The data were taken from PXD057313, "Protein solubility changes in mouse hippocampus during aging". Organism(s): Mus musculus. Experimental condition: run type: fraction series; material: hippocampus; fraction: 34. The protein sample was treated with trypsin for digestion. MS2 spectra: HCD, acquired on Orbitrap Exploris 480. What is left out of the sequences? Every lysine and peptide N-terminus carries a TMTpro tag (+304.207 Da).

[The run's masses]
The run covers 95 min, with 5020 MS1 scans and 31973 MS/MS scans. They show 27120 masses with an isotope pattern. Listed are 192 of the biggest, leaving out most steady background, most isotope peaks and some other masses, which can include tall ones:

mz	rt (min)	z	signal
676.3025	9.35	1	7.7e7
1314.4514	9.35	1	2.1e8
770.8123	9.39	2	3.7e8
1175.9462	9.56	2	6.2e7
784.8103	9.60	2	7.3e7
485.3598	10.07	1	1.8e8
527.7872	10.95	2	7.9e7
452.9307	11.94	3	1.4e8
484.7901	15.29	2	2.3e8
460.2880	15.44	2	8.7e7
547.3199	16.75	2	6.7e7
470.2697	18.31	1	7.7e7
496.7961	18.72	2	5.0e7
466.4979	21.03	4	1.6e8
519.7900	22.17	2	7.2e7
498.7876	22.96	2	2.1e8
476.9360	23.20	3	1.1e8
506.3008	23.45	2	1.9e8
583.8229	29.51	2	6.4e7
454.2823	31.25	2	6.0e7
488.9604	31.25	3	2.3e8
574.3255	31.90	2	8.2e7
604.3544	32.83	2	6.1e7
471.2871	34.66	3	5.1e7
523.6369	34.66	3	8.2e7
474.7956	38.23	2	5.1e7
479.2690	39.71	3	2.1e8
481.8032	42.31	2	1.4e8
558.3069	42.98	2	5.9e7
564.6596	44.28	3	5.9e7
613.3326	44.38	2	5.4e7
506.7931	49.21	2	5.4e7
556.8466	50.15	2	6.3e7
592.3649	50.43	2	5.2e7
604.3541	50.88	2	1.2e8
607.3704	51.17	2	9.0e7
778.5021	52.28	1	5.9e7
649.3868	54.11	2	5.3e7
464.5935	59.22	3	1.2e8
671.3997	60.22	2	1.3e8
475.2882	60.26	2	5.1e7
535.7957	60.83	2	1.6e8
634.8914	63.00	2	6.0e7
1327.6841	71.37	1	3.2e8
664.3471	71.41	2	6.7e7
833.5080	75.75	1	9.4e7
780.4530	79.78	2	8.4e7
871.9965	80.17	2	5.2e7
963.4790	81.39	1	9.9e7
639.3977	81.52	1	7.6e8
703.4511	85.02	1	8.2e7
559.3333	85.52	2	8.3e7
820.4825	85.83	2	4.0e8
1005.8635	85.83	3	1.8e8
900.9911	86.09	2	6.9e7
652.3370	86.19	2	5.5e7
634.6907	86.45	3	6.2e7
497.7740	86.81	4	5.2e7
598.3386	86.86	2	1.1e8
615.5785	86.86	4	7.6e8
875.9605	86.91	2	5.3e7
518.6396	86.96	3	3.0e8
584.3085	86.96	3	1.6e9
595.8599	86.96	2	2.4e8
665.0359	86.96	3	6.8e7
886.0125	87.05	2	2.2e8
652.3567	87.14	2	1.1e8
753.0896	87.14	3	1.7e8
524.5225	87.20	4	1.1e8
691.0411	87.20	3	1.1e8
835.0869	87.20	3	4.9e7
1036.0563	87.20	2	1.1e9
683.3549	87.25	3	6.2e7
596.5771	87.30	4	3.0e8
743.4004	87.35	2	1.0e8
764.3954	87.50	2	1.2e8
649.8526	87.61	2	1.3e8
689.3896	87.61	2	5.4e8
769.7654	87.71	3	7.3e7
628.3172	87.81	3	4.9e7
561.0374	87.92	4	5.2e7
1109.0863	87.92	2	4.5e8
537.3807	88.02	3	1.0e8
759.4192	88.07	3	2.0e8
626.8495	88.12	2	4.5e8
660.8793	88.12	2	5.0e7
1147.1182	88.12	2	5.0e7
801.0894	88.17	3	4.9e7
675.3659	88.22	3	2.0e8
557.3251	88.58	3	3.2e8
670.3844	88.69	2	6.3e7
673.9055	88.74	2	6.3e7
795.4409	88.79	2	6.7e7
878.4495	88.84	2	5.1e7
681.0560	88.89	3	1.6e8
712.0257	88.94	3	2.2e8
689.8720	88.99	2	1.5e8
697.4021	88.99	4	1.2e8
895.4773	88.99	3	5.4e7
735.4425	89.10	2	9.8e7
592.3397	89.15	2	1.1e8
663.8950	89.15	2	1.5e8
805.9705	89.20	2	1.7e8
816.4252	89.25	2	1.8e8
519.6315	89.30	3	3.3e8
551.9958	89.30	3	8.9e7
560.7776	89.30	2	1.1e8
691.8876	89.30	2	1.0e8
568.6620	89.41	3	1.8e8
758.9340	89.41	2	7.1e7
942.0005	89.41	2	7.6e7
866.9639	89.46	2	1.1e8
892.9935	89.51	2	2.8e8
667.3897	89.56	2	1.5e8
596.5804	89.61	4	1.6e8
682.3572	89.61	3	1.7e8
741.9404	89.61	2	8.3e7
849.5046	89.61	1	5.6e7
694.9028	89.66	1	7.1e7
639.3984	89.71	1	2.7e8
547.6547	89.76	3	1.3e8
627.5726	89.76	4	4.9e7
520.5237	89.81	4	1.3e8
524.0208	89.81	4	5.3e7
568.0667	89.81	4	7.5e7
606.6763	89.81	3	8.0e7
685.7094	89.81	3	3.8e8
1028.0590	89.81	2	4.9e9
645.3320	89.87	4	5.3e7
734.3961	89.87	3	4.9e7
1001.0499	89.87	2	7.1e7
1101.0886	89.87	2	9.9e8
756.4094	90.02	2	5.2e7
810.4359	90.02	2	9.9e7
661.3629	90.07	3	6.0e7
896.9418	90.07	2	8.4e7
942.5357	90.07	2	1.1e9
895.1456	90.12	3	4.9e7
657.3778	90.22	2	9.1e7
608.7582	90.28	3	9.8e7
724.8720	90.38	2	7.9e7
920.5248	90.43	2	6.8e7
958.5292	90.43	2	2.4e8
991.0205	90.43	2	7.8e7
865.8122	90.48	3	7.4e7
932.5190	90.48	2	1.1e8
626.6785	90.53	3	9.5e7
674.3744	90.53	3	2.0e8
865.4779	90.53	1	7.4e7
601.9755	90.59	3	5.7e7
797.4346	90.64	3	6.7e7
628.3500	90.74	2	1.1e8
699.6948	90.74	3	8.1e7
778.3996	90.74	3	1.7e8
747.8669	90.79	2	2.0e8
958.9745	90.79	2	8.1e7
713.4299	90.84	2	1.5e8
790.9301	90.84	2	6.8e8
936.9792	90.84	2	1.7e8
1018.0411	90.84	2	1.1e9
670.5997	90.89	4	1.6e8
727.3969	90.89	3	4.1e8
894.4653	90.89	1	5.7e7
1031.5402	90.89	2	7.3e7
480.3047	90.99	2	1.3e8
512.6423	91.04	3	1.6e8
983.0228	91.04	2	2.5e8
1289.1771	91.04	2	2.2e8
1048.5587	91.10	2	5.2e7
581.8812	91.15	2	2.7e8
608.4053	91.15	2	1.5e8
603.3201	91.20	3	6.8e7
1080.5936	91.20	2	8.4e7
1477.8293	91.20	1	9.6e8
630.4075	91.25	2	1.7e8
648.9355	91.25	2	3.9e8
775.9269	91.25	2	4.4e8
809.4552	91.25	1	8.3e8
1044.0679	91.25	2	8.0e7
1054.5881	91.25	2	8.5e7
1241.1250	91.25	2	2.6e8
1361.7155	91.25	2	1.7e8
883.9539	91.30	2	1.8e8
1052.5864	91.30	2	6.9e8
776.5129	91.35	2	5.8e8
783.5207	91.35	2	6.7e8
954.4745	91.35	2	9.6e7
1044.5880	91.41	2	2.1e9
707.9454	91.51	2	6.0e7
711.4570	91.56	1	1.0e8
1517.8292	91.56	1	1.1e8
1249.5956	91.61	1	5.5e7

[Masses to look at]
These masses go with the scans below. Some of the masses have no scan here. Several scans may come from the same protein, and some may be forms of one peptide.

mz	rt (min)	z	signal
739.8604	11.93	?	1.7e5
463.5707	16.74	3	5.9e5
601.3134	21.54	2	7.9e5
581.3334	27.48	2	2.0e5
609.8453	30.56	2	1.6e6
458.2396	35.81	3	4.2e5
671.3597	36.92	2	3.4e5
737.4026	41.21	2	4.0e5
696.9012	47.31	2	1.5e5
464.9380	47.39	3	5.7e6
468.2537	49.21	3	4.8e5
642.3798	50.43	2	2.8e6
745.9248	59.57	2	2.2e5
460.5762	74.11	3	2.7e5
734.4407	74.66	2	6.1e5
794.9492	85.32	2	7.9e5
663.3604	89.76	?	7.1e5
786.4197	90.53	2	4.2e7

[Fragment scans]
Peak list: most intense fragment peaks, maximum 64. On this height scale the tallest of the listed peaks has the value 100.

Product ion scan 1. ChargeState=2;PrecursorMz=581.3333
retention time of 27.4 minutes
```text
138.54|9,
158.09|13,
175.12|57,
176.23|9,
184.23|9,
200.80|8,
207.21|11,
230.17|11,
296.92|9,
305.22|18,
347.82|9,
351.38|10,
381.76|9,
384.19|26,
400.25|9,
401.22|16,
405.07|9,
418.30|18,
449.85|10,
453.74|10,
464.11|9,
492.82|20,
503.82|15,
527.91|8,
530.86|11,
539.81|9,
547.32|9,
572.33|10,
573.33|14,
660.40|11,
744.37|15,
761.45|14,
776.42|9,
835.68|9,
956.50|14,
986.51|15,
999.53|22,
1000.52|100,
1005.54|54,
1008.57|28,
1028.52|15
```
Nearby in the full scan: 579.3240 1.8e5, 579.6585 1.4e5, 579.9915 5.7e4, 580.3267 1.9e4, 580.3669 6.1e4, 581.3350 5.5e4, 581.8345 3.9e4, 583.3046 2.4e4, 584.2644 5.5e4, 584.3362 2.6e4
Potential peptides:
1) LNQTPER	45%
Peak identities:
```text
138.54|9 [unassigned],
158.09|13 [y1-NH3],
175.12|57 [y1],
176.23|9 [unassigned],
184.23|9 [unassigned],
200.80|8 [unassigned],
207.21|11 [unassigned],
230.17|11 [unassigned],
296.92|9 [unassigned],
305.22|18 [cleaved tag],
347.82|9 [unassigned],
351.38|10 [unassigned],
381.76|9 [unassigned],
384.19|26 [y3-NH3],
400.25|9 [unassigned],
401.22|16 [y3],
405.07|9 [unassigned],
418.30|18 [b1],
449.85|10 [unassigned],
453.74|10 [unassigned],
464.11|9 [unassigned],
492.82|20 [unassigned],
503.82|15 [unassigned],
527.91|8 [unassigned],
530.86|11 [unassigned],
539.81|9 [unassigned],
547.32|9 [unassigned],
572.33|10 [parent-H2O^2+],
573.33|14 [unassigned],
660.40|11 [b3],
744.37|15 [y6],
761.45|14 [b4],
776.42|9 [unassigned],
835.68|9 [unassigned],
956.50|14 [unassigned],
986.51|15 [unassigned],
999.53|22 [unassigned],
1000.52|100 [unassigned],
1005.54|54 [unassigned],
1008.57|28 [unassigned],
1028.52|15 [unassigned]
```

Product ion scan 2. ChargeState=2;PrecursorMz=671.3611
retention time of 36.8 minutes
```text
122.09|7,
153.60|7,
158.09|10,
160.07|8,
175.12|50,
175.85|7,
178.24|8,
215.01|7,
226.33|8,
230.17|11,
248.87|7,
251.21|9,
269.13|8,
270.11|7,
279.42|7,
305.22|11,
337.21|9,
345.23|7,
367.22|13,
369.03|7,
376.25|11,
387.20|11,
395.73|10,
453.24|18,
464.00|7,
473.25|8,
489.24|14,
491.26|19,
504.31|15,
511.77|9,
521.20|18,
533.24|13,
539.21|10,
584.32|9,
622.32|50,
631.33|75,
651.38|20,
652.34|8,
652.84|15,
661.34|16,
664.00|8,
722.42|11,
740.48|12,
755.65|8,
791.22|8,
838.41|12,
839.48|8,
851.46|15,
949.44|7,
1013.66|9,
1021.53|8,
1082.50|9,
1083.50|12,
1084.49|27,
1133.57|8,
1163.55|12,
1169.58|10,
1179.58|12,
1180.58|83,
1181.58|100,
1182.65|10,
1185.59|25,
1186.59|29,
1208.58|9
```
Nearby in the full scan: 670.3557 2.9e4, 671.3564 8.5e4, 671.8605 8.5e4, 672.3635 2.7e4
Potential peptides:
1) AQFAESTQR	99%
Peak identities:
```text
122.09|7 [unassigned],
153.60|7 [unassigned],
158.09|10 [y1-NH3],
160.07|8 [unassigned],
175.12|50 [y1],
175.85|7 [unassigned],
178.24|8 [unassigned],
215.01|7 [unassigned],
226.33|8 [unassigned],
230.17|11 [unassigned],
248.87|7 [unassigned],
251.21|9 [unassigned],
269.13|8 [unassigned],
270.11|7 [unassigned],
279.42|7 [unassigned],
305.22|11 [cleaved tag],
337.21|9 [unassigned],
345.23|7 [unassigned],
367.22|13 [unassigned],
369.03|7 [unassigned],
376.25|11 [b1],
387.20|11 [y3-NH3],
395.73|10 [unassigned],
453.24|18 [unassigned],
464.00|7 [unassigned],
473.25|8 [y4-H2O],
489.24|14 [unassigned],
491.26|19 [y4],
504.31|15 [b2],
511.77|9 [unassigned],
521.20|18 [unassigned],
533.24|13 [unassigned],
539.21|10 [unassigned],
584.32|9 [unassigned],
622.32|50 [unassigned],
631.33|75 [unassigned],
651.38|20 [b3],
652.34|8 [unassigned],
652.84|15 [unassigned],
661.34|16 [unassigned],
664.00|8 [unassigned],
722.42|11 [b4],
740.48|12 [unassigned],
755.65|8 [unassigned],
791.22|8 [unassigned],
838.41|12 [y7],
839.48|8 [unassigned],
851.46|15 [b5],
949.44|7 [y8-NH3],
1013.66|9 [unassigned],
1021.53|8 [b7-H2O],
1082.50|9 [unassigned],
1083.50|12 [unassigned],
1084.49|27 [unassigned],
1133.57|8 [unassigned],
1163.55|12 [unassigned],
1169.58|10 [unassigned],
1179.58|12 [unassigned],
1180.58|83 [unassigned],
1181.58|100 [unassigned],
1182.65|10 [unassigned],
1185.59|25 [unassigned],
1186.59|29 [unassigned],
1208.58|9 [unassigned]
```

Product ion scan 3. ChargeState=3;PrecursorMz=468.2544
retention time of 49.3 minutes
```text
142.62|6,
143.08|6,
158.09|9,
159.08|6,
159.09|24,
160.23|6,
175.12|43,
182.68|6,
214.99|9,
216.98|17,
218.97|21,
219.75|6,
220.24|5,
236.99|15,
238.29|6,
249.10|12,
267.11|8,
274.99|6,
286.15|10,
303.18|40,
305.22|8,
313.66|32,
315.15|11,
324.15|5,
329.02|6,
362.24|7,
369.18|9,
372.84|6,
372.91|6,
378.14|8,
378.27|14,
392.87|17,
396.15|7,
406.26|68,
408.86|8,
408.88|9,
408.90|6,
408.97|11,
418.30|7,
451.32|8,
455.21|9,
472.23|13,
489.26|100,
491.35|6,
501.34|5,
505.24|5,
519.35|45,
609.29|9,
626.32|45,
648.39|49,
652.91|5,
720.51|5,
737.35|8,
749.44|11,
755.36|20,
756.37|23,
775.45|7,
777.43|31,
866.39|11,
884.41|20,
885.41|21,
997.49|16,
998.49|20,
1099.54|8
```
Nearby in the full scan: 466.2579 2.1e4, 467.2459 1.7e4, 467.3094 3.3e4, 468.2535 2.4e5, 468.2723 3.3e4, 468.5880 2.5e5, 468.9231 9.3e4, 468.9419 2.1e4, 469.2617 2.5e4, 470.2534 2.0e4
Potential peptides:
1) TLEEHWQR	99%
Peak identities:
```text
142.62|6 [unassigned],
143.08|6 [unassigned],
158.09|9 [y1-NH3],
159.08|6 [unassigned],
159.09|24 [imm. W],
160.23|6 [unassigned],
175.12|43 [y1],
182.68|6 [unassigned],
214.99|9 [unassigned],
216.98|17 [unassigned],
218.97|21 [unassigned],
219.75|6 [unassigned],
220.24|5 [unassigned],
236.99|15 [unassigned],
238.29|6 [unassigned],
249.10|12 [internal EH-H2O],
267.11|8 [internal EH],
274.99|6 [unassigned],
286.15|10 [y2-NH3],
303.18|40 [y2],
305.22|8 [cleaved tag],
313.66|32 [y4^2+],
315.15|11 [internal WQ],
324.15|5 [internal HW],
329.02|6 [unassigned],
362.24|7 [unassigned],
369.18|9 [y5-H2O^2+],
372.84|6 [unassigned],
372.91|6 [unassigned],
378.14|8 [internal EEH-H2O],
378.27|14 [a1],
392.87|17 [unassigned],
396.15|7 [internal EEH],
406.26|68 [b1],
408.86|8 [unassigned],
408.88|9 [unassigned],
408.90|6 [unassigned],
408.97|11 [unassigned],
418.30|7 [unassigned],
451.32|8 [unassigned],
455.21|9 [unassigned],
472.23|13 [y3-NH3],
489.26|100 [y3],
491.35|6 [a2],
501.34|5 [b2-H2O],
505.24|5 [unassigned],
519.35|45 [b2],
609.29|9 [y4-NH3],
626.32|45 [y4],
648.39|49 [b3],
652.91|5 [unassigned],
720.51|5 [unassigned],
737.35|8 [y5-H2O],
749.44|11 [a4],
755.36|20 [y5],
756.37|23 [unassigned],
775.45|7 [unassigned],
777.43|31 [b4],
866.39|11 [y6-H2O],
884.41|20 [y6],
885.41|21 [y6 M+1],
997.49|16 [y7],
998.49|20 [unassigned],
1099.54|8 [unassigned]
```

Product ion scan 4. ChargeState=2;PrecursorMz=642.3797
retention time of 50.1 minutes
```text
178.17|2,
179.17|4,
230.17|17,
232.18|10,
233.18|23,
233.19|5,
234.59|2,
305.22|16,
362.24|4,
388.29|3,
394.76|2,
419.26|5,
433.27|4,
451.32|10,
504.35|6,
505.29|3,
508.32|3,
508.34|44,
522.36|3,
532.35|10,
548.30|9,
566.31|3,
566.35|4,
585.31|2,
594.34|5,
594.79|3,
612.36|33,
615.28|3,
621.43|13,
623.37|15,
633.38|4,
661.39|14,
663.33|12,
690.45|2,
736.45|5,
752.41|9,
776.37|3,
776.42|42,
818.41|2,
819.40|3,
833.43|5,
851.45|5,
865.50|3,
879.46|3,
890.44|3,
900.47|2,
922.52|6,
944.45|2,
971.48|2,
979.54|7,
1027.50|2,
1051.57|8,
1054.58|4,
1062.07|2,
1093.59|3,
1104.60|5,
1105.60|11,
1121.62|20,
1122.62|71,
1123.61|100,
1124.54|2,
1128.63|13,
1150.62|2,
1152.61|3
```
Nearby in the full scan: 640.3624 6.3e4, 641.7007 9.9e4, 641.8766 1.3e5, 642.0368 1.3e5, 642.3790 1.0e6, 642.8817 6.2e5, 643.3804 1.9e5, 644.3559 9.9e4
Potential peptides:
1) GGLEDGK	99%
Peak identities:
```text
178.17|2 [unassigned],
179.17|4 [unassigned],
230.17|17 [unassigned],
232.18|10 [unassigned],
233.18|23 [unassigned],
233.19|5 [unassigned],
234.59|2 [unassigned],
305.22|16 [cleaved tag],
362.24|4 [b1],
388.29|3 [unassigned],
394.76|2 [unassigned],
419.26|5 [b2],
433.27|4 [unassigned],
451.32|10 [y1],
504.35|6 [a3],
505.29|3 [unassigned],
508.32|3 [unassigned],
508.34|44 [y2],
522.36|3 [unassigned],
532.35|10 [b3],
548.30|9 [unassigned],
566.31|3 [unassigned],
566.35|4 [unassigned],
585.31|2 [unassigned],
594.34|5 [unassigned],
594.79|3 [unassigned],
612.36|33 [unassigned],
615.28|3 [unassigned],
621.43|13 [unassigned],
623.37|15 [y3],
633.38|4 [parent-H2O^2+],
661.39|14 [b4],
663.33|12 [unassigned],
690.45|2 [unassigned],
736.45|5 [unassigned],
752.41|9 [y4],
776.37|3 [unassigned],
776.42|42 [b5],
818.41|2 [unassigned],
819.40|3 [unassigned],
833.43|5 [b6],
851.45|5 [unassigned],
865.50|3 [y5],
879.46|3 [unassigned],
890.44|3 [unassigned],
900.47|2 [unassigned],
922.52|6 [y6],
944.45|2 [unassigned],
971.48|2 [unassigned],
979.54|7 [unassigned],
1027.50|2 [unassigned],
1051.57|8 [unassigned],
1054.58|4 [unassigned],
1062.07|2 [unassigned],
1093.59|3 [unassigned],
1104.60|5 [unassigned],
1105.60|11 [unassigned],
1121.62|20 [unassigned],
1122.62|71 [unassigned],
1123.61|100 [unassigned],
1124.54|2 [unassigned],
1128.63|13 [unassigned],
1150.62|2 [unassigned],
1152.61|3 [unassigned]
```

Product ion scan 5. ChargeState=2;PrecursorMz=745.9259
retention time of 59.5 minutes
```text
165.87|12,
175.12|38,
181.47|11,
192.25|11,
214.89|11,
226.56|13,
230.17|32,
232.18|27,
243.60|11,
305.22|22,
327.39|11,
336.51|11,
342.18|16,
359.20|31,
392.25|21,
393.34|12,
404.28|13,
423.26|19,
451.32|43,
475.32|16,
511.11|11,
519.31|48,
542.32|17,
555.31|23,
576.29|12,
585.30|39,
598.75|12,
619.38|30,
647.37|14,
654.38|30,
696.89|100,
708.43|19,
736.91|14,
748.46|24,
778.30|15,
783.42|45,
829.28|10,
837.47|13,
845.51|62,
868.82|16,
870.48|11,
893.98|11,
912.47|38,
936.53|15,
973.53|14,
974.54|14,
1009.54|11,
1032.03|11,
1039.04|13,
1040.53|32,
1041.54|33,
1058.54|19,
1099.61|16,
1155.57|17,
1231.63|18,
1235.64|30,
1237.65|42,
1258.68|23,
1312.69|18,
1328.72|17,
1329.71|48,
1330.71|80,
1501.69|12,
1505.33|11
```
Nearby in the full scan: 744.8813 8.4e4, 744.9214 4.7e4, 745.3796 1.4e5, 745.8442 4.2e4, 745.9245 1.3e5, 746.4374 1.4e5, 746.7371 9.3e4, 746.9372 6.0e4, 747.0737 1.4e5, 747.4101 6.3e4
Potential peptides:
1) SYVEEQK	99%
Peak identities:
```text
165.87|12 [unassigned],
175.12|38 [unassigned],
181.47|11 [unassigned],
192.25|11 [unassigned],
214.89|11 [unassigned],
226.56|13 [unassigned],
230.17|32 [unassigned],
232.18|27 [unassigned],
243.60|11 [unassigned],
305.22|22 [cleaved tag],
327.39|11 [unassigned],
336.51|11 [unassigned],
342.18|16 [unassigned],
359.20|31 [unassigned],
392.25|21 [b1],
393.34|12 [unassigned],
404.28|13 [unassigned],
423.26|19 [unassigned],
451.32|43 [y1],
475.32|16 [unassigned],
511.11|11 [unassigned],
519.31|48 [unassigned],
542.32|17 [unassigned],
555.31|23 [b2],
576.29|12 [unassigned],
585.30|39 [unassigned],
598.75|12 [unassigned],
619.38|30 [unassigned],
647.37|14 [unassigned],
654.38|30 [b3],
696.89|100 [unassigned],
708.43|19 [y3],
736.91|14 [parent-H2O^2+],
748.46|24 [unassigned],
778.30|15 [unassigned],
783.42|45 [b4],
829.28|10 [unassigned],
837.47|13 [y4],
845.51|62 [unassigned],
868.82|16 [unassigned],
870.48|11 [unassigned],
893.98|11 [unassigned],
912.47|38 [b5],
936.53|15 [y5],
973.53|14 [unassigned],
974.54|14 [unassigned],
1009.54|11 [unassigned],
1032.03|11 [unassigned],
1039.04|13 [unassigned],
1040.53|32 [b6],
1041.54|33 [b6 M+1],
1058.54|19 [unassigned],
1099.61|16 [y6],
1155.57|17 [unassigned],
1231.63|18 [unassigned],
1235.64|30 [unassigned],
1237.65|42 [unassigned],
1258.68|23 [unassigned],
1312.69|18 [unassigned],
1328.72|17 [unassigned],
1329.71|48 [unassigned],
1330.71|80 [unassigned],
1501.69|12 [unassigned],
1505.33|11 [unassigned]
```
Further peaks fit a co-eluting peptide: KGSSDELQAEPEPSR (3+), giving 175.12 (y1); 359.20 (y3); 585.30 (y5); 1155.57 (y10); 1501.69 (y14)

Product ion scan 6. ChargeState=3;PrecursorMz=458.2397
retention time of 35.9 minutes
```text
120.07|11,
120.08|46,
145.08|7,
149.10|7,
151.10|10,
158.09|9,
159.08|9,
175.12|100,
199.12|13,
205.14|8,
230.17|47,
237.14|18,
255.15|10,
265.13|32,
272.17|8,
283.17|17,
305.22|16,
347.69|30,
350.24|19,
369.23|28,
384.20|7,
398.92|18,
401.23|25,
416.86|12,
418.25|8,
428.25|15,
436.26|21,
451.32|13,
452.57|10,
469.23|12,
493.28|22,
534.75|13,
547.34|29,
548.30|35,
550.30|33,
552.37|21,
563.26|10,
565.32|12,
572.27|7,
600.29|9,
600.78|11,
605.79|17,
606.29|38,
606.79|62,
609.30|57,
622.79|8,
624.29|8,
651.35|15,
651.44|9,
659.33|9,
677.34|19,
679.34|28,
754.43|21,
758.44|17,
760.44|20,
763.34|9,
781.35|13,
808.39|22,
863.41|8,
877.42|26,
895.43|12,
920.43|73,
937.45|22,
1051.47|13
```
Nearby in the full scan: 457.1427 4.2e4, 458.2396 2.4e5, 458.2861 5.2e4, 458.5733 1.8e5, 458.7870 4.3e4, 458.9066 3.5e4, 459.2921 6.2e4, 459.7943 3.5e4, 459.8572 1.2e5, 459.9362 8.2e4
Potential peptides:
1) MGGEEFSRR	99%
Peak identities:
```text
120.07|11 [unassigned],
120.08|46 [imm. F],
145.08|7 [unassigned],
149.10|7 [unassigned],
151.10|10 [unassigned],
158.09|9 [y1-NH3],
159.08|9 [unassigned],
175.12|100 [y1],
199.12|13 [unassigned],
205.14|8 [unassigned],
230.17|47 [unassigned],
237.14|18 [unassigned],
255.15|10 [unassigned],
265.13|32 [unassigned],
272.17|8 [unassigned],
283.17|17 [y4^2+],
305.22|16 [cleaved tag],
347.69|30 [y5^2+],
350.24|19 [unassigned],
369.23|28 [unassigned],
384.20|7 [unassigned],
398.92|18 [unassigned],
401.23|25 [y3-NH3],
416.86|12 [unassigned],
418.25|8 [y3],
428.25|15 [unassigned],
436.26|21 [b1],
451.32|13 [unassigned],
452.57|10 [parent-NH3^3+],
469.23|12 [y8^2+],
493.28|22 [b2],
534.75|13 [unassigned],
547.34|29 [unassigned],
548.30|35 [y4-NH3],
550.30|33 [b3],
552.37|21 [unassigned],
563.26|10 [unassigned],
565.32|12 [y4],
572.27|7 [unassigned],
600.29|9 [unassigned],
600.78|11 [unassigned],
605.79|17 [unassigned],
606.29|38 [unassigned],
606.79|62 [unassigned],
609.30|57 [unassigned],
622.79|8 [unassigned],
624.29|8 [unassigned],
651.35|15 [a4],
651.44|9 [unassigned],
659.33|9 [unassigned],
677.34|19 [y5-NH3],
679.34|28 [b4],
754.43|21 [unassigned],
758.44|17 [unassigned],
760.44|20 [unassigned],
763.34|9 [unassigned],
781.35|13 [unassigned],
808.39|22 [b5],
863.41|8 [y7-NH3],
877.42|26 [unassigned],
895.43|12 [unassigned],
920.43|73 [y8-NH3],
937.45|22 [y8],
1051.47|13 [unassigned]
```

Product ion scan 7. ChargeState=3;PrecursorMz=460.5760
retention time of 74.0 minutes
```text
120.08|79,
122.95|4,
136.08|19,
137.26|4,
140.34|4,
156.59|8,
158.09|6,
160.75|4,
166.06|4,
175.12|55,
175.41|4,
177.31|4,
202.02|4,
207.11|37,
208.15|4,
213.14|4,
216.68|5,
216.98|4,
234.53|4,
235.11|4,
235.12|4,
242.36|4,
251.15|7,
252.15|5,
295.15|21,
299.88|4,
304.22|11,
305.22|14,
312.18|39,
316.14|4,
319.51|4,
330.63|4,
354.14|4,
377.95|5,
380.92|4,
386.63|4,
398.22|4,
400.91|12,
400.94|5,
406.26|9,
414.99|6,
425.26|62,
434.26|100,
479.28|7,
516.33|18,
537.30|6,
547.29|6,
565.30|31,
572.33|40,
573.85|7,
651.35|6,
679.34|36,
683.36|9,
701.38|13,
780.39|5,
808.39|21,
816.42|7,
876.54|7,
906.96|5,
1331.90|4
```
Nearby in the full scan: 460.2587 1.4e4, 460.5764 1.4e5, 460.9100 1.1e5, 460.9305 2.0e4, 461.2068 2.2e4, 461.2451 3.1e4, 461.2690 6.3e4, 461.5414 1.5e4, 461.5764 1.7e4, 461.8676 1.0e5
Potential peptides:
1) EMNEFIHR	99%
Peak identities:
```text
120.08|79 [imm. F],
122.95|4 [unassigned],
136.08|19 [unassigned],
137.26|4 [unassigned],
140.34|4 [unassigned],
156.59|8 [y2^2+],
158.09|6 [y1-NH3],
160.75|4 [unassigned],
166.06|4 [unassigned],
175.12|55 [y1],
175.41|4 [unassigned],
177.31|4 [unassigned],
202.02|4 [unassigned],
207.11|37 [unassigned],
208.15|4 [unassigned],
213.14|4 [y3^2+],
216.68|5 [unassigned],
216.98|4 [unassigned],
234.53|4 [unassigned],
235.11|4 [unassigned],
235.12|4 [unassigned],
242.36|4 [unassigned],
251.15|7 [internal IH],
252.15|5 [unassigned],
295.15|21 [y2-NH3],
299.88|4 [unassigned],
304.22|11 [unassigned],
305.22|14 [cleaved tag],
312.18|39 [y2],
316.14|4 [unassigned],
319.51|4 [unassigned],
330.63|4 [unassigned],
354.14|4 [unassigned],
377.95|5 [unassigned],
380.92|4 [unassigned],
386.63|4 [unassigned],
398.22|4 [internal FIH],
400.91|12 [unassigned],
400.94|5 [unassigned],
406.26|9 [a1],
414.99|6 [unassigned],
425.26|62 [y3],
434.26|100 [b1],
479.28|7 [unassigned],
516.33|18 [unassigned],
537.30|6 [a2],
547.29|6 [b2-H2O],
565.30|31 [b2],
572.33|40 [y4],
573.85|7 [unassigned],
651.35|6 [a3],
679.34|36 [b3],
683.36|9 [y5-H2O],
701.38|13 [y5],
780.39|5 [a4],
808.39|21 [b4],
816.42|7 [unassigned],
876.54|7 [unassigned],
906.96|5 [unassigned],
1331.90|4 [unassigned]
```

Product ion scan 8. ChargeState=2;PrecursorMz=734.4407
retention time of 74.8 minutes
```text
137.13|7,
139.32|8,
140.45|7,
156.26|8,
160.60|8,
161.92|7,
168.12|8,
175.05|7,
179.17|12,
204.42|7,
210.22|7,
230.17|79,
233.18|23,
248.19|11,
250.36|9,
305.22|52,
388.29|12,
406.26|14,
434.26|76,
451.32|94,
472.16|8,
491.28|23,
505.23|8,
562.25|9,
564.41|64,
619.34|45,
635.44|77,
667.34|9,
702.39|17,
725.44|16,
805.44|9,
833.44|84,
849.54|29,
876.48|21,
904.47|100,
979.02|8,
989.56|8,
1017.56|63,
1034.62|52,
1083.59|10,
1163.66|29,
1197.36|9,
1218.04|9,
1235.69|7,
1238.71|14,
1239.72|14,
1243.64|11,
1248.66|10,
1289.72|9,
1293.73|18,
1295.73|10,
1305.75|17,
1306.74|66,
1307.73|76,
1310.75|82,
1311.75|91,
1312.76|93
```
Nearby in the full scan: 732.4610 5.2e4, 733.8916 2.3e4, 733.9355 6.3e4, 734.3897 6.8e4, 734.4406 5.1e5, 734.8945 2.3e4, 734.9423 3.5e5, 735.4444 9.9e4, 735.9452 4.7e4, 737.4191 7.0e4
Potential peptides:
1) EGQDVALK	98%
Peak identities:
```text
137.13|7 [unassigned],
139.32|8 [unassigned],
140.45|7 [unassigned],
156.26|8 [unassigned],
160.60|8 [unassigned],
161.92|7 [unassigned],
168.12|8 [unassigned],
175.05|7 [unassigned],
179.17|12 [unassigned],
204.42|7 [unassigned],
210.22|7 [unassigned],
230.17|79 [unassigned],
233.18|23 [unassigned],
248.19|11 [unassigned],
250.36|9 [unassigned],
305.22|52 [cleaved tag],
388.29|12 [unassigned],
406.26|14 [a1],
434.26|76 [b1],
451.32|94 [y1],
472.16|8 [unassigned],
491.28|23 [b2],
505.23|8 [unassigned],
562.25|9 [unassigned],
564.41|64 [y2],
619.34|45 [b3],
635.44|77 [y3],
667.34|9 [unassigned],
702.39|17 [unassigned],
725.44|16 [parent-H2O^2+],
805.44|9 [a5],
833.44|84 [b5],
849.54|29 [y5],
876.48|21 [a6],
904.47|100 [b6],
979.02|8 [unassigned],
989.56|8 [a7],
1017.56|63 [b7],
1034.62|52 [y7],
1083.59|10 [unassigned],
1163.66|29 [unassigned],
1197.36|9 [unassigned],
1218.04|9 [unassigned],
1235.69|7 [unassigned],
1238.71|14 [unassigned],
1239.72|14 [unassigned],
1243.64|11 [unassigned],
1248.66|10 [unassigned],
1289.72|9 [unassigned],
1293.73|18 [unassigned],
1295.73|10 [unassigned],
1305.75|17 [unassigned],
1306.74|66 [unassigned],
1307.73|76 [unassigned],
1310.75|82 [unassigned],
1311.75|91 [unassigned],
1312.76|93 [unassigned]
```

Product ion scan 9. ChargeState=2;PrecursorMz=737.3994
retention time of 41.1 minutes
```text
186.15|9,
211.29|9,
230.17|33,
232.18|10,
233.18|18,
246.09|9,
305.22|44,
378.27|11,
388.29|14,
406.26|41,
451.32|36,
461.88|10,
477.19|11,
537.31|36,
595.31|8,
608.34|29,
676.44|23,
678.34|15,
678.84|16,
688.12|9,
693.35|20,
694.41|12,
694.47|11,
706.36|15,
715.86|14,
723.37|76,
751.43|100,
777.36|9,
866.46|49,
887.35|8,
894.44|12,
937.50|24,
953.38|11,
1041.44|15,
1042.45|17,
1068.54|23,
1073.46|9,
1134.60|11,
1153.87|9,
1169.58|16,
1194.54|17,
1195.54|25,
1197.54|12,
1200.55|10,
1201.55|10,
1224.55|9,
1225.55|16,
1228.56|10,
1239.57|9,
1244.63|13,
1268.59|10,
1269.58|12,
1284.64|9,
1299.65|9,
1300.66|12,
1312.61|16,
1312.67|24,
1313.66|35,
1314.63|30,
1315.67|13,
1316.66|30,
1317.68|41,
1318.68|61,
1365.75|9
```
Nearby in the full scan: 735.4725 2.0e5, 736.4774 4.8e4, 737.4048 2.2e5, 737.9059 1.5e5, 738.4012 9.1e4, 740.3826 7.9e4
Potential peptides:
1) TMADGNEK	99%
Peak identities:
```text
186.15|9 [unassigned],
211.29|9 [unassigned],
230.17|33 [unassigned],
232.18|10 [unassigned],
233.18|18 [unassigned],
246.09|9 [unassigned],
305.22|44 [cleaved tag],
378.27|11 [a1],
388.29|14 [unassigned],
406.26|41 [b1],
451.32|36 [y1],
461.88|10 [unassigned],
477.19|11 [unassigned],
537.31|36 [b2],
595.31|8 [unassigned],
608.34|29 [b3],
676.44|23 [unassigned],
678.34|15 [unassigned],
678.84|16 [unassigned],
688.12|9 [unassigned],
693.35|20 [unassigned],
694.41|12 [y3],
694.47|11 [unassigned],
706.36|15 [unassigned],
715.86|14 [unassigned],
723.37|76 [b4],
751.43|100 [y4],
777.36|9 [unassigned],
866.46|49 [y5],
887.35|8 [unassigned],
894.44|12 [b6],
937.50|24 [y6],
953.38|11 [unassigned],
1041.44|15 [unassigned],
1042.45|17 [unassigned],
1068.54|23 [y7],
1073.46|9 [unassigned],
1134.60|11 [unassigned],
1153.87|9 [unassigned],
1169.58|16 [unassigned],
1194.54|17 [unassigned],
1195.54|25 [unassigned],
1197.54|12 [unassigned],
1200.55|10 [unassigned],
1201.55|10 [unassigned],
1224.55|9 [unassigned],
1225.55|16 [unassigned],
1228.56|10 [unassigned],
1239.57|9 [unassigned],
1244.63|13 [unassigned],
1268.59|10 [unassigned],
1269.58|12 [unassigned],
1284.64|9 [unassigned],
1299.65|9 [unassigned],
1300.66|12 [unassigned],
1312.61|16 [unassigned],
1312.67|24 [unassigned],
1313.66|35 [unassigned],
1314.63|30 [unassigned],
1315.67|13 [unassigned],
1316.66|30 [unassigned],
1317.68|41 [unassigned],
1318.68|61 [unassigned],
1365.75|9 [unassigned]
```

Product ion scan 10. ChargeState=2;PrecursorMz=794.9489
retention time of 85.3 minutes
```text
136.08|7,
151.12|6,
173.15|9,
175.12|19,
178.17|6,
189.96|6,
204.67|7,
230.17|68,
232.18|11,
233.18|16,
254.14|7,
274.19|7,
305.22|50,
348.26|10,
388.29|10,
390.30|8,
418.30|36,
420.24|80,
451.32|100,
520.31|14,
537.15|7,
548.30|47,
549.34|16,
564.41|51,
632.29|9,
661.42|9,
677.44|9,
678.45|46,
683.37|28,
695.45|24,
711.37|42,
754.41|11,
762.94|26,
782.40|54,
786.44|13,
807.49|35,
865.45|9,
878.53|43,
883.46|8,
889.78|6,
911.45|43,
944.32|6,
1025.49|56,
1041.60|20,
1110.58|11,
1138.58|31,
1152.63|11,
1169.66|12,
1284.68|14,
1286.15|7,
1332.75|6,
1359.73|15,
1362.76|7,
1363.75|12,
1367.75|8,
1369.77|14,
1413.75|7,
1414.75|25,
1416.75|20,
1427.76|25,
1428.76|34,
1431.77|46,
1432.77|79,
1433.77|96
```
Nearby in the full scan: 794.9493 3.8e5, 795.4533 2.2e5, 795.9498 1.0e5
Potential peptides:
1) DQYAENLK	99%
Peak identities:
```text
136.08|7 [imm. Y],
151.12|6 [unassigned],
173.15|9 [unassigned],
175.12|19 [unassigned],
178.17|6 [unassigned],
189.96|6 [unassigned],
204.67|7 [unassigned],
230.17|68 [unassigned],
232.18|11 [unassigned],
233.18|16 [unassigned],
254.14|7 [unassigned],
274.19|7 [unassigned],
305.22|50 [cleaved tag],
348.26|10 [unassigned],
388.29|10 [unassigned],
390.30|8 [unassigned],
418.30|36 [unassigned],
420.24|80 [b1],
451.32|100 [y1],
520.31|14 [a2],
537.15|7 [unassigned],
548.30|47 [b2],
549.34|16 [unassigned],
564.41|51 [y2],
632.29|9 [unassigned],
661.42|9 [y3-NH3],
677.44|9 [unassigned],
678.45|46 [y3],
683.37|28 [a3],
695.45|24 [unassigned],
711.37|42 [b3],
754.41|11 [a4],
762.94|26 [unassigned],
782.40|54 [b4],
786.44|13 [parent-NH3^2+],
807.49|35 [y4],
865.45|9 [unassigned],
878.53|43 [y5],
883.46|8 [a5],
889.78|6 [unassigned],
911.45|43 [b5],
944.32|6 [unassigned],
1025.49|56 [b6],
1041.60|20 [y6],
1110.58|11 [a7],
1138.58|31 [b7],
1152.63|11 [y7-NH3],
1169.66|12 [y7],
1284.68|14 [unassigned],
1286.15|7 [unassigned],
1332.75|6 [unassigned],
1359.73|15 [unassigned],
1362.76|7 [unassigned],
1363.75|12 [unassigned],
1367.75|8 [unassigned],
1369.77|14 [unassigned],
1413.75|7 [unassigned],
1414.75|25 [unassigned],
1416.75|20 [unassigned],
1427.76|25 [unassigned],
1428.76|34 [unassigned],
1431.77|46 [unassigned],
1432.77|79 [unassigned],
1433.77|96 [unassigned]
```

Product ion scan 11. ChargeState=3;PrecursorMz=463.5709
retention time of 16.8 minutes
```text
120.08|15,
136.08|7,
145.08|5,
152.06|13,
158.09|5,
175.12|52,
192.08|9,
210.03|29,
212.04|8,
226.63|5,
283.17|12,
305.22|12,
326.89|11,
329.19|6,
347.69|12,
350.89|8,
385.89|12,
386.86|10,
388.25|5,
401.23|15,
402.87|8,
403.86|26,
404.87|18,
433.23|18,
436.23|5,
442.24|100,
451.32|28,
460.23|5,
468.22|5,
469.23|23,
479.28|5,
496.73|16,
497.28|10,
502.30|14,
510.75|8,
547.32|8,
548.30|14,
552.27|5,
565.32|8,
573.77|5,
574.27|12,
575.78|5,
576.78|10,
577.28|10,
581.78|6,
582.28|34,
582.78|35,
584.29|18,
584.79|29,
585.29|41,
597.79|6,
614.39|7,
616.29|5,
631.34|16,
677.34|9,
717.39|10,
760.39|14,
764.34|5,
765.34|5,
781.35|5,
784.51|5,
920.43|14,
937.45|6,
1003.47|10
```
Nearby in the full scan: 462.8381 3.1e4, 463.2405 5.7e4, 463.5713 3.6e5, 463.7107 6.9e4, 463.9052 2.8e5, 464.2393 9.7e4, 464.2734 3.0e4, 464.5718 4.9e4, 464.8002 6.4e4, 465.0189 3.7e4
Relative to scan 6, the neutral mass is about 15.99 Da heavier. Shared peaks include scan 6's y1, y4, y4^2+, y5^2+, y8 and y8^2+.
Potential peptides:
1) M[+15.9949]GGEEFSRR	70%
2) M[+15.9949]DQEFSRR	30%
The fragments do not clearly separate these candidates.
Peak identities (top candidate):
```text
120.08|15 [imm. F],
136.08|7 [unassigned],
145.08|5 [unassigned],
152.06|13 [unassigned],
158.09|5 [y1-NH3],
175.12|52 [y1],
192.08|9 [unassigned],
210.03|29 [unassigned],
212.04|8 [unassigned],
226.63|5 [unassigned],
283.17|12 [y4^2+],
305.22|12 [cleaved tag],
326.89|11 [unassigned],
329.19|6 [unassigned],
347.69|12 [y5^2+],
350.89|8 [unassigned],
385.89|12 [unassigned],
386.86|10 [unassigned],
388.25|5 [unassigned],
401.23|15 [y3-NH3],
402.87|8 [unassigned],
403.86|26 [unassigned],
404.87|18 [unassigned],
433.23|18 [unassigned],
436.23|5 [unassigned],
442.24|100 [parent-CH4SO^3+],
451.32|28 [unassigned],
460.23|5 [y8-H2O^2+],
468.22|5 [unassigned],
469.23|23 [y8^2+],
479.28|5 [unassigned],
496.73|16 [unassigned],
497.28|10 [unassigned],
502.30|14 [b3-CH4SO],
510.75|8 [unassigned],
547.32|8 [unassigned],
548.30|14 [y4-NH3],
552.27|5 [unassigned],
565.32|8 [y4],
573.77|5 [unassigned],
574.27|12 [unassigned],
575.78|5 [unassigned],
576.78|10 [unassigned],
577.28|10 [unassigned],
581.78|6 [unassigned],
582.28|34 [unassigned],
582.78|35 [unassigned],
584.29|18 [unassigned],
584.79|29 [unassigned],
585.29|41 [unassigned],
597.79|6 [unassigned],
614.39|7 [unassigned],
616.29|5 [unassigned],
631.34|16 [b4-CH4SO],
677.34|9 [y5-NH3],
717.39|10 [unassigned],
760.39|14 [b5-CH4SO],
764.34|5 [unassigned],
765.34|5 [unassigned],
781.35|5 [unassigned],
784.51|5 [unassigned],
920.43|14 [y8-NH3],
937.45|6 [y8],
1003.47|10 [unassigned]
```

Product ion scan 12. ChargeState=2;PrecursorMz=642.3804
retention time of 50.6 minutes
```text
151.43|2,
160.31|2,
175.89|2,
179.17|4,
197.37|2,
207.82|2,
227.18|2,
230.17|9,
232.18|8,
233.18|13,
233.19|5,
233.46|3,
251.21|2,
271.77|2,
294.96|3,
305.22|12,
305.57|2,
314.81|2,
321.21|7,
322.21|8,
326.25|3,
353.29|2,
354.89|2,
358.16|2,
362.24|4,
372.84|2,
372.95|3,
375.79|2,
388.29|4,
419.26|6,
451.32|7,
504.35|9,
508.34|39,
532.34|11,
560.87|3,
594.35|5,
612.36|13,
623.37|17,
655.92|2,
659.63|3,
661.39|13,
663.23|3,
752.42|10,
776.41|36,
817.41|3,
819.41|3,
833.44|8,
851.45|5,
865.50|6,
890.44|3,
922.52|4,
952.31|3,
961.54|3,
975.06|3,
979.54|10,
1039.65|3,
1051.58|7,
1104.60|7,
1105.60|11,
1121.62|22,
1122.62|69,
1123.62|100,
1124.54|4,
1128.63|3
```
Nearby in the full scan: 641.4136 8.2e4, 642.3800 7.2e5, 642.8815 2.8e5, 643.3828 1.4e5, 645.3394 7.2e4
The same precursor as scan 4. Shared peaks include scan 4's b5, b6, y1, y2, y3, y4, y5 and y6.
Potential peptides:
1) GGLEDGK	99%
Peak identities:
```text
151.43|2 [unassigned],
160.31|2 [unassigned],
175.89|2 [unassigned],
179.17|4 [unassigned],
197.37|2 [unassigned],
207.82|2 [unassigned],
227.18|2 [unassigned],
230.17|9 [unassigned],
232.18|8 [unassigned],
233.18|13 [unassigned],
233.19|5 [unassigned],
233.46|3 [unassigned],
251.21|2 [unassigned],
271.77|2 [unassigned],
294.96|3 [unassigned],
305.22|12 [cleaved tag],
305.57|2 [unassigned],
314.81|2 [unassigned],
321.21|7 [unassigned],
322.21|8 [unassigned],
326.25|3 [unassigned],
353.29|2 [unassigned],
354.89|2 [unassigned],
358.16|2 [internal LED],
362.24|4 [b1],
372.84|2 [unassigned],
372.95|3 [unassigned],
375.79|2 [unassigned],
388.29|4 [unassigned],
419.26|6 [b2],
451.32|7 [y1],
504.35|9 [a3],
508.34|39 [y2],
532.34|11 [b3],
560.87|3 [unassigned],
594.35|5 [unassigned],
612.36|13 [unassigned],
623.37|17 [y3],
655.92|2 [unassigned],
659.63|3 [unassigned],
661.39|13 [b4],
663.23|3 [unassigned],
752.42|10 [y4],
776.41|36 [b5],
817.41|3 [unassigned],
819.41|3 [unassigned],
833.44|8 [b6],
851.45|5 [unassigned],
865.50|6 [y5],
890.44|3 [unassigned],
922.52|4 [y6],
952.31|3 [unassigned],
961.54|3 [unassigned],
975.06|3 [unassigned],
979.54|10 [unassigned],
1039.65|3 [unassigned],
1051.58|7 [unassigned],
1104.60|7 [unassigned],
1105.60|11 [unassigned],
1121.62|22 [unassigned],
1122.62|69 [unassigned],
1123.62|100 [unassigned],
1124.54|4 [unassigned],
1128.63|3 [unassigned]
```

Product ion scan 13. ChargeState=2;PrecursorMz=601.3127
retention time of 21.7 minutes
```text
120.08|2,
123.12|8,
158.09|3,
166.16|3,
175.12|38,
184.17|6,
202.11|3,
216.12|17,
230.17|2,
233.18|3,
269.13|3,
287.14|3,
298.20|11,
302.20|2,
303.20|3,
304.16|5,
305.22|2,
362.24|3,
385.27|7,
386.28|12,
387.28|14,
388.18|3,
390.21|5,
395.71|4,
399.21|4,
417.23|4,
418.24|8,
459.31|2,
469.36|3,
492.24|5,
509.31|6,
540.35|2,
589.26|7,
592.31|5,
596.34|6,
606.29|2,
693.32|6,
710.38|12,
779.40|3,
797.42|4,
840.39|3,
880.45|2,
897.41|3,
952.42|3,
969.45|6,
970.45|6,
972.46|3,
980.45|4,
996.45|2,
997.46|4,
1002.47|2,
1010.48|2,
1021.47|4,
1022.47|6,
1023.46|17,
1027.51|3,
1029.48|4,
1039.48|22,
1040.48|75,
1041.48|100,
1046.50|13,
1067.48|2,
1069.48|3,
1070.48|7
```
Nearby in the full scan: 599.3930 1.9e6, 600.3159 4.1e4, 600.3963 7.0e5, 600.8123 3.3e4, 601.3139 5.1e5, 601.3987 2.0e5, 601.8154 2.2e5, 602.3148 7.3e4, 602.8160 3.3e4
Potential peptides:
1) GFSNSTER	99%
Peak identities:
```text
120.08|2 [imm. F],
123.12|8 [unassigned],
158.09|3 [y1-NH3],
166.16|3 [unassigned],
175.12|38 [y1],
184.17|6 [unassigned],
202.11|3 [unassigned],
216.12|17 [unassigned],
230.17|2 [unassigned],
233.18|3 [unassigned],
269.13|3 [unassigned],
287.14|3 [y2-NH3],
298.20|11 [unassigned],
302.20|2 [unassigned],
303.20|3 [unassigned],
304.16|5 [y2],
305.22|2 [cleaved tag],
362.24|3 [b1],
385.27|7 [unassigned],
386.28|12 [unassigned],
387.28|14 [unassigned],
388.18|3 [y3-NH3],
390.21|5 [unassigned],
395.71|4 [unassigned],
399.21|4 [unassigned],
417.23|4 [unassigned],
418.24|8 [unassigned],
459.31|2 [unassigned],
469.36|3 [unassigned],
492.24|5 [y4],
509.31|6 [b2],
540.35|2 [unassigned],
589.26|7 [y5-NH3],
592.31|5 [parent-H2O^2+],
596.34|6 [b3],
606.29|2 [y5],
693.32|6 [y6],
710.38|12 [b4],
779.40|3 [b5-H2O],
797.42|4 [b5],
840.39|3 [y7],
880.45|2 [b6-H2O],
897.41|3 [unassigned],
952.42|3 [unassigned],
969.45|6 [unassigned],
970.45|6 [unassigned],
972.46|3 [unassigned],
980.45|4 [unassigned],
996.45|2 [unassigned],
997.46|4 [unassigned],
1002.47|2 [unassigned],
1010.48|2 [b7-NH3],
1021.47|4 [unassigned],
1022.47|6 [unassigned],
1023.46|17 [unassigned],
1027.51|3 [b7],
1029.48|4 [unassigned],
1039.48|22 [unassigned],
1040.48|75 [unassigned],
1041.48|100 [unassigned],
1046.50|13 [unassigned],
1067.48|2 [unassigned],
1069.48|3 [unassigned],
1070.48|7 [unassigned]
```

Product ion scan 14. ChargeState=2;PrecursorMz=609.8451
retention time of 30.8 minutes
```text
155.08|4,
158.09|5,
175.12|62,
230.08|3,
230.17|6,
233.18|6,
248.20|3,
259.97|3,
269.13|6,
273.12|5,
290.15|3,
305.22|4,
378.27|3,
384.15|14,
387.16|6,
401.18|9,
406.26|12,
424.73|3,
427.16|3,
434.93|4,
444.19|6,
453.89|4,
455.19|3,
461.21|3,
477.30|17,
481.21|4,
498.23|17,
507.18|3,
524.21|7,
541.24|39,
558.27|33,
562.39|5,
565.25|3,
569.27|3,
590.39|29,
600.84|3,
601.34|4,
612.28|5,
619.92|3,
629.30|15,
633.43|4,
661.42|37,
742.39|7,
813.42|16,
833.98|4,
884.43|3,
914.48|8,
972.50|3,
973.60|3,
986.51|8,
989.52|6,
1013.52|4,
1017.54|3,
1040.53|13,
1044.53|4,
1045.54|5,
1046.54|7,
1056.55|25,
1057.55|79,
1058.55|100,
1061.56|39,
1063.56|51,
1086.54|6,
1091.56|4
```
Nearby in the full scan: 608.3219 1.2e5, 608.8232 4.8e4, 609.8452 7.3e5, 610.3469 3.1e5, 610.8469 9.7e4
Potential peptides:
1) TALAPGNDR	99%
Peak identities:
```text
155.08|4 [unassigned],
158.09|5 [y1-NH3],
175.12|62 [y1],
230.08|3 [unassigned],
230.17|6 [unassigned],
233.18|6 [unassigned],
248.20|3 [unassigned],
259.97|3 [unassigned],
269.13|6 [internal PGN],
273.12|5 [y2-NH3],
290.15|3 [y2],
305.22|4 [cleaved tag],
378.27|3 [a1],
384.15|14 [internal PGND],
387.16|6 [y3-NH3],
401.18|9 [unassigned],
406.26|12 [b1],
424.73|3 [unassigned],
427.16|3 [unassigned],
434.93|4 [unassigned],
444.19|6 [y4-NH3],
453.89|4 [unassigned],
455.19|3 [unassigned],
461.21|3 [y4],
477.30|17 [b2],
481.21|4 [unassigned],
498.23|17 [unassigned],
507.18|3 [unassigned],
524.21|7 [unassigned],
541.24|39 [y5-NH3],
558.27|33 [y5],
562.39|5 [a3],
565.25|3 [unassigned],
569.27|3 [unassigned],
590.39|29 [b3],
600.84|3 [parent-H2O^2+],
601.34|4 [parent-H2O^2+ M+1],
612.28|5 [y6-NH3],
619.92|3 [unassigned],
629.30|15 [y6],
633.43|4 [a4],
661.42|37 [b4],
742.39|7 [y7],
813.42|16 [y8],
833.98|4 [unassigned],
884.43|3 [unassigned],
914.48|8 [unassigned],
972.50|3 [unassigned],
973.60|3 [unassigned],
986.51|8 [unassigned],
989.52|6 [unassigned],
1013.52|4 [unassigned],
1017.54|3 [unassigned],
1040.53|13 [unassigned],
1044.53|4 [unassigned],
1045.54|5 [unassigned],
1046.54|7 [unassigned],
1056.55|25 [unassigned],
1057.55|79 [unassigned],
1058.55|100 [unassigned],
1061.56|39 [unassigned],
1063.56|51 [unassigned],
1086.54|6 [unassigned],
1091.56|4 [unassigned]
```

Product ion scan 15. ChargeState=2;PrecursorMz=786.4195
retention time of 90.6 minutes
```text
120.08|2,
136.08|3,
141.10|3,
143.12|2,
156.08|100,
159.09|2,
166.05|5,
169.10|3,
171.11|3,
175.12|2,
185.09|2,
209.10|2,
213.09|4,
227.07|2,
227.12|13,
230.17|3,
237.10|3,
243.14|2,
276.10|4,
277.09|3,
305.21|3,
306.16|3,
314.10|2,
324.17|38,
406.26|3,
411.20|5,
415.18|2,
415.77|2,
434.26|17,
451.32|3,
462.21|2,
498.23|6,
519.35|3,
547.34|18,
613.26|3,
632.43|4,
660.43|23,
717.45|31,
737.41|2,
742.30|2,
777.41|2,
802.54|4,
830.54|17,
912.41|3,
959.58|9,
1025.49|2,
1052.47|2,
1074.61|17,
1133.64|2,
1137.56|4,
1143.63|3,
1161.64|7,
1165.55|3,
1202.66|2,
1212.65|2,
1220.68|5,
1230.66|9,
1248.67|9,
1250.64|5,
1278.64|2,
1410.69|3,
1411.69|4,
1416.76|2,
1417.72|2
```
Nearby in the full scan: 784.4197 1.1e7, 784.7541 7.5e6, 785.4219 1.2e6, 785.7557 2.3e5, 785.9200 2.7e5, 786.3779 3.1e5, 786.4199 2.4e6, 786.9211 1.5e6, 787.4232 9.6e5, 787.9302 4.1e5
Potential peptides:
1) ELLGLEDSSPAH	99%
Peak identities:
```text
120.08|2 [unassigned],
136.08|3 [unassigned],
141.10|3 [internal PA-CO],
143.12|2 [internal LG-CO],
156.08|100 [y1],
159.09|2 [unassigned],
166.05|5 [unassigned],
169.10|3 [internal PA],
171.11|3 [internal LG],
175.12|2 [unassigned],
185.09|2 [internal SP],
209.10|2 [y2-H2O],
213.09|4 [unassigned],
227.07|2 [unassigned],
227.12|13 [y2],
230.17|3 [unassigned],
237.10|3 [unassigned],
243.14|2 [internal LE],
276.10|4 [unassigned],
277.09|3 [unassigned],
305.21|3 [cleaved tag],
306.16|3 [y3-H2O],
314.10|2 [unassigned],
324.17|38 [y3],
406.26|3 [a1],
411.20|5 [y4],
415.18|2 [internal GLED],
415.77|2 [unassigned],
434.26|17 [b1],
451.32|3 [unassigned],
462.21|2 [unassigned],
498.23|6 [y5],
519.35|3 [a2],
547.34|18 [b2],
613.26|3 [y6],
632.43|4 [a3],
660.43|23 [b3],
717.45|31 [b4],
737.41|2 [unassigned],
742.30|2 [y7],
777.41|2 [parent-H2O^2+],
802.54|4 [a5],
830.54|17 [b5],
912.41|3 [y9],
959.58|9 [b6],
1025.49|2 [y10],
1052.47|2 [unassigned],
1074.61|17 [b7],
1133.64|2 [a8],
1137.56|4 [unassigned],
1143.63|3 [b8-H2O],
1161.64|7 [b8],
1165.55|3 [unassigned],
1202.66|2 [unassigned],
1212.65|2 [unassigned],
1220.68|5 [a9],
1230.66|9 [b9-H2O],
1248.67|9 [b9],
1250.64|5 [unassigned],
1278.64|2 [unassigned],
1410.69|3 [unassigned],
1411.69|4 [unassigned],
1416.76|2 [b11],
1417.72|2 [unassigned]
```

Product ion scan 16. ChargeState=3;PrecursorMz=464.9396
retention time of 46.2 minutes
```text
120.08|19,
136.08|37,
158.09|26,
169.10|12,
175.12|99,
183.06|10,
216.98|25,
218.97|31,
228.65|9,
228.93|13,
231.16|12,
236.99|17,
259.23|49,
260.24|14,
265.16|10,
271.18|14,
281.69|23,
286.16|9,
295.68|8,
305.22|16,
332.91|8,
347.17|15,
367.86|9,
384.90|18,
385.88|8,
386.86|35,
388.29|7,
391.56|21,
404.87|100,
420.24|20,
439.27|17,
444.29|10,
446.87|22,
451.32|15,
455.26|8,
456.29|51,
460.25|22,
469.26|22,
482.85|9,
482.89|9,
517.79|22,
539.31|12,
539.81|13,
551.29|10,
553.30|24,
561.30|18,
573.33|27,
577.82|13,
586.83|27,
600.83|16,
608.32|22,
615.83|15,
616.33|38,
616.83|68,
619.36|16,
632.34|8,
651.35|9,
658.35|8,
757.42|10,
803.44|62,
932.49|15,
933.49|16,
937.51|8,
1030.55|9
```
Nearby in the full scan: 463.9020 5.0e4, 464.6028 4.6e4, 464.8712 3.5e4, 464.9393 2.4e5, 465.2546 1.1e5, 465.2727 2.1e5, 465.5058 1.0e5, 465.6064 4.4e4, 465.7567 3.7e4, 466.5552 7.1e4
Potential peptides:
1) REPSYPALR	99%
Peak identities:
```text
120.08|19 [unassigned],
136.08|37 [imm. Y],
158.09|26 [y1-NH3],
169.10|12 [unassigned],
175.12|99 [y1],
183.06|10 [unassigned],
216.98|25 [unassigned],
218.97|31 [unassigned],
228.65|9 [y4^2+],
228.93|13 [unassigned],
231.16|12 [b1^2+],
236.99|17 [unassigned],
259.23|49 [unassigned],
260.24|14 [unassigned],
265.16|10 [unassigned],
271.18|14 [y2-NH3],
281.69|23 [unassigned],
286.16|9 [unassigned],
295.68|8 [b2^2+],
305.22|16 [cleaved tag],
332.91|8 [unassigned],
347.17|15 [unassigned],
367.86|9 [unassigned],
384.90|18 [unassigned],
385.88|8 [unassigned],
386.86|35 [unassigned],
388.29|7 [unassigned],
391.56|21 [unassigned],
404.87|100 [unassigned],
420.24|20 [unassigned],
439.27|17 [y4-NH3],
444.29|10 [unassigned],
446.87|22 [unassigned],
451.32|15 [unassigned],
455.26|8 [unassigned],
456.29|51 [y4],
460.25|22 [b5-H2O^2+],
469.26|22 [b5^2+],
482.85|9 [unassigned],
482.89|9 [unassigned],
517.79|22 [b6^2+],
539.31|12 [unassigned],
539.81|13 [unassigned],
551.29|10 [unassigned],
553.30|24 [b7^2+],
561.30|18 [unassigned],
573.33|27 [b2-NH3],
577.82|13 [unassigned],
586.83|27 [unassigned],
600.83|16 [unassigned],
608.32|22 [unassigned],
615.83|15 [unassigned],
616.33|38 [unassigned],
616.83|68 [unassigned],
619.36|16 [y5],
632.34|8 [unassigned],
651.35|9 [unassigned],
658.35|8 [unassigned],
757.42|10 [b4-NH3],
803.44|62 [y7],
932.49|15 [y8],
933.49|16 [y8 M+1],
937.51|8 [b5],
1030.55|9 [unassigned]
```

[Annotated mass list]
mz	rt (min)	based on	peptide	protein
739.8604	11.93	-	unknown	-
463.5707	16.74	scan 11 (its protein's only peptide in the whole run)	M[+15.9949]GGEEFSRR (uncertain)	Atl1, if the peptide is right (rests on one peptide)
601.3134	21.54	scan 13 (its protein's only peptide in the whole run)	GFSNSTER	Peak1 (rests on one peptide)
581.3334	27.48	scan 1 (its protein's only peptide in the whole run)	LNQTPER (only a guess)	Sbf2, if the peptide is right (rests on one peptide)
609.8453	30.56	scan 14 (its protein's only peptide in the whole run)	TALAPGNDR	Mark4 (rests on one peptide)
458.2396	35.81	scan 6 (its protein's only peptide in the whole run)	MGGEEFSRR	Atl1 (rests on one peptide)
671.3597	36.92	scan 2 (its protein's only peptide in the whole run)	AQFAESTQR	Ufl1 (rests on one peptide)
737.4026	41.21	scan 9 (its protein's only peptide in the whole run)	TMADGNEK	Ywhah (rests on one peptide)
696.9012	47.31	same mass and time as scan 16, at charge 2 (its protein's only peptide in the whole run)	REPSYPALR	Ajm1 (rests on one peptide)
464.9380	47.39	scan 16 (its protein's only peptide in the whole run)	REPSYPALR	Ajm1 (rests on one peptide)
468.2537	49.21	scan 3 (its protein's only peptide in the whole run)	TLEEHWQR	Evi5 (rests on one peptide)
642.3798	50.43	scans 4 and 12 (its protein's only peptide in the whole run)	GGLEDGK	Dlgap4 (rests on one peptide)
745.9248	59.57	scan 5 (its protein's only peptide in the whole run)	SYVEEQK	Kri1 (rests on one peptide)
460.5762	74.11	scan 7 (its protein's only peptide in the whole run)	EMNEFIHR	Pnisr (rests on one peptide)
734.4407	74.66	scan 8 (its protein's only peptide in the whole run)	EGQDVALK	Mrpl54 (rests on one peptide)
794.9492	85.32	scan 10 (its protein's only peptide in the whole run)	DQYAENLK	Golga2 (rests on one peptide)
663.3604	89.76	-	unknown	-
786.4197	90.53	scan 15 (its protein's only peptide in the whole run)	ELLGLEDSSPAH	Pgbd5 (rests on one peptide)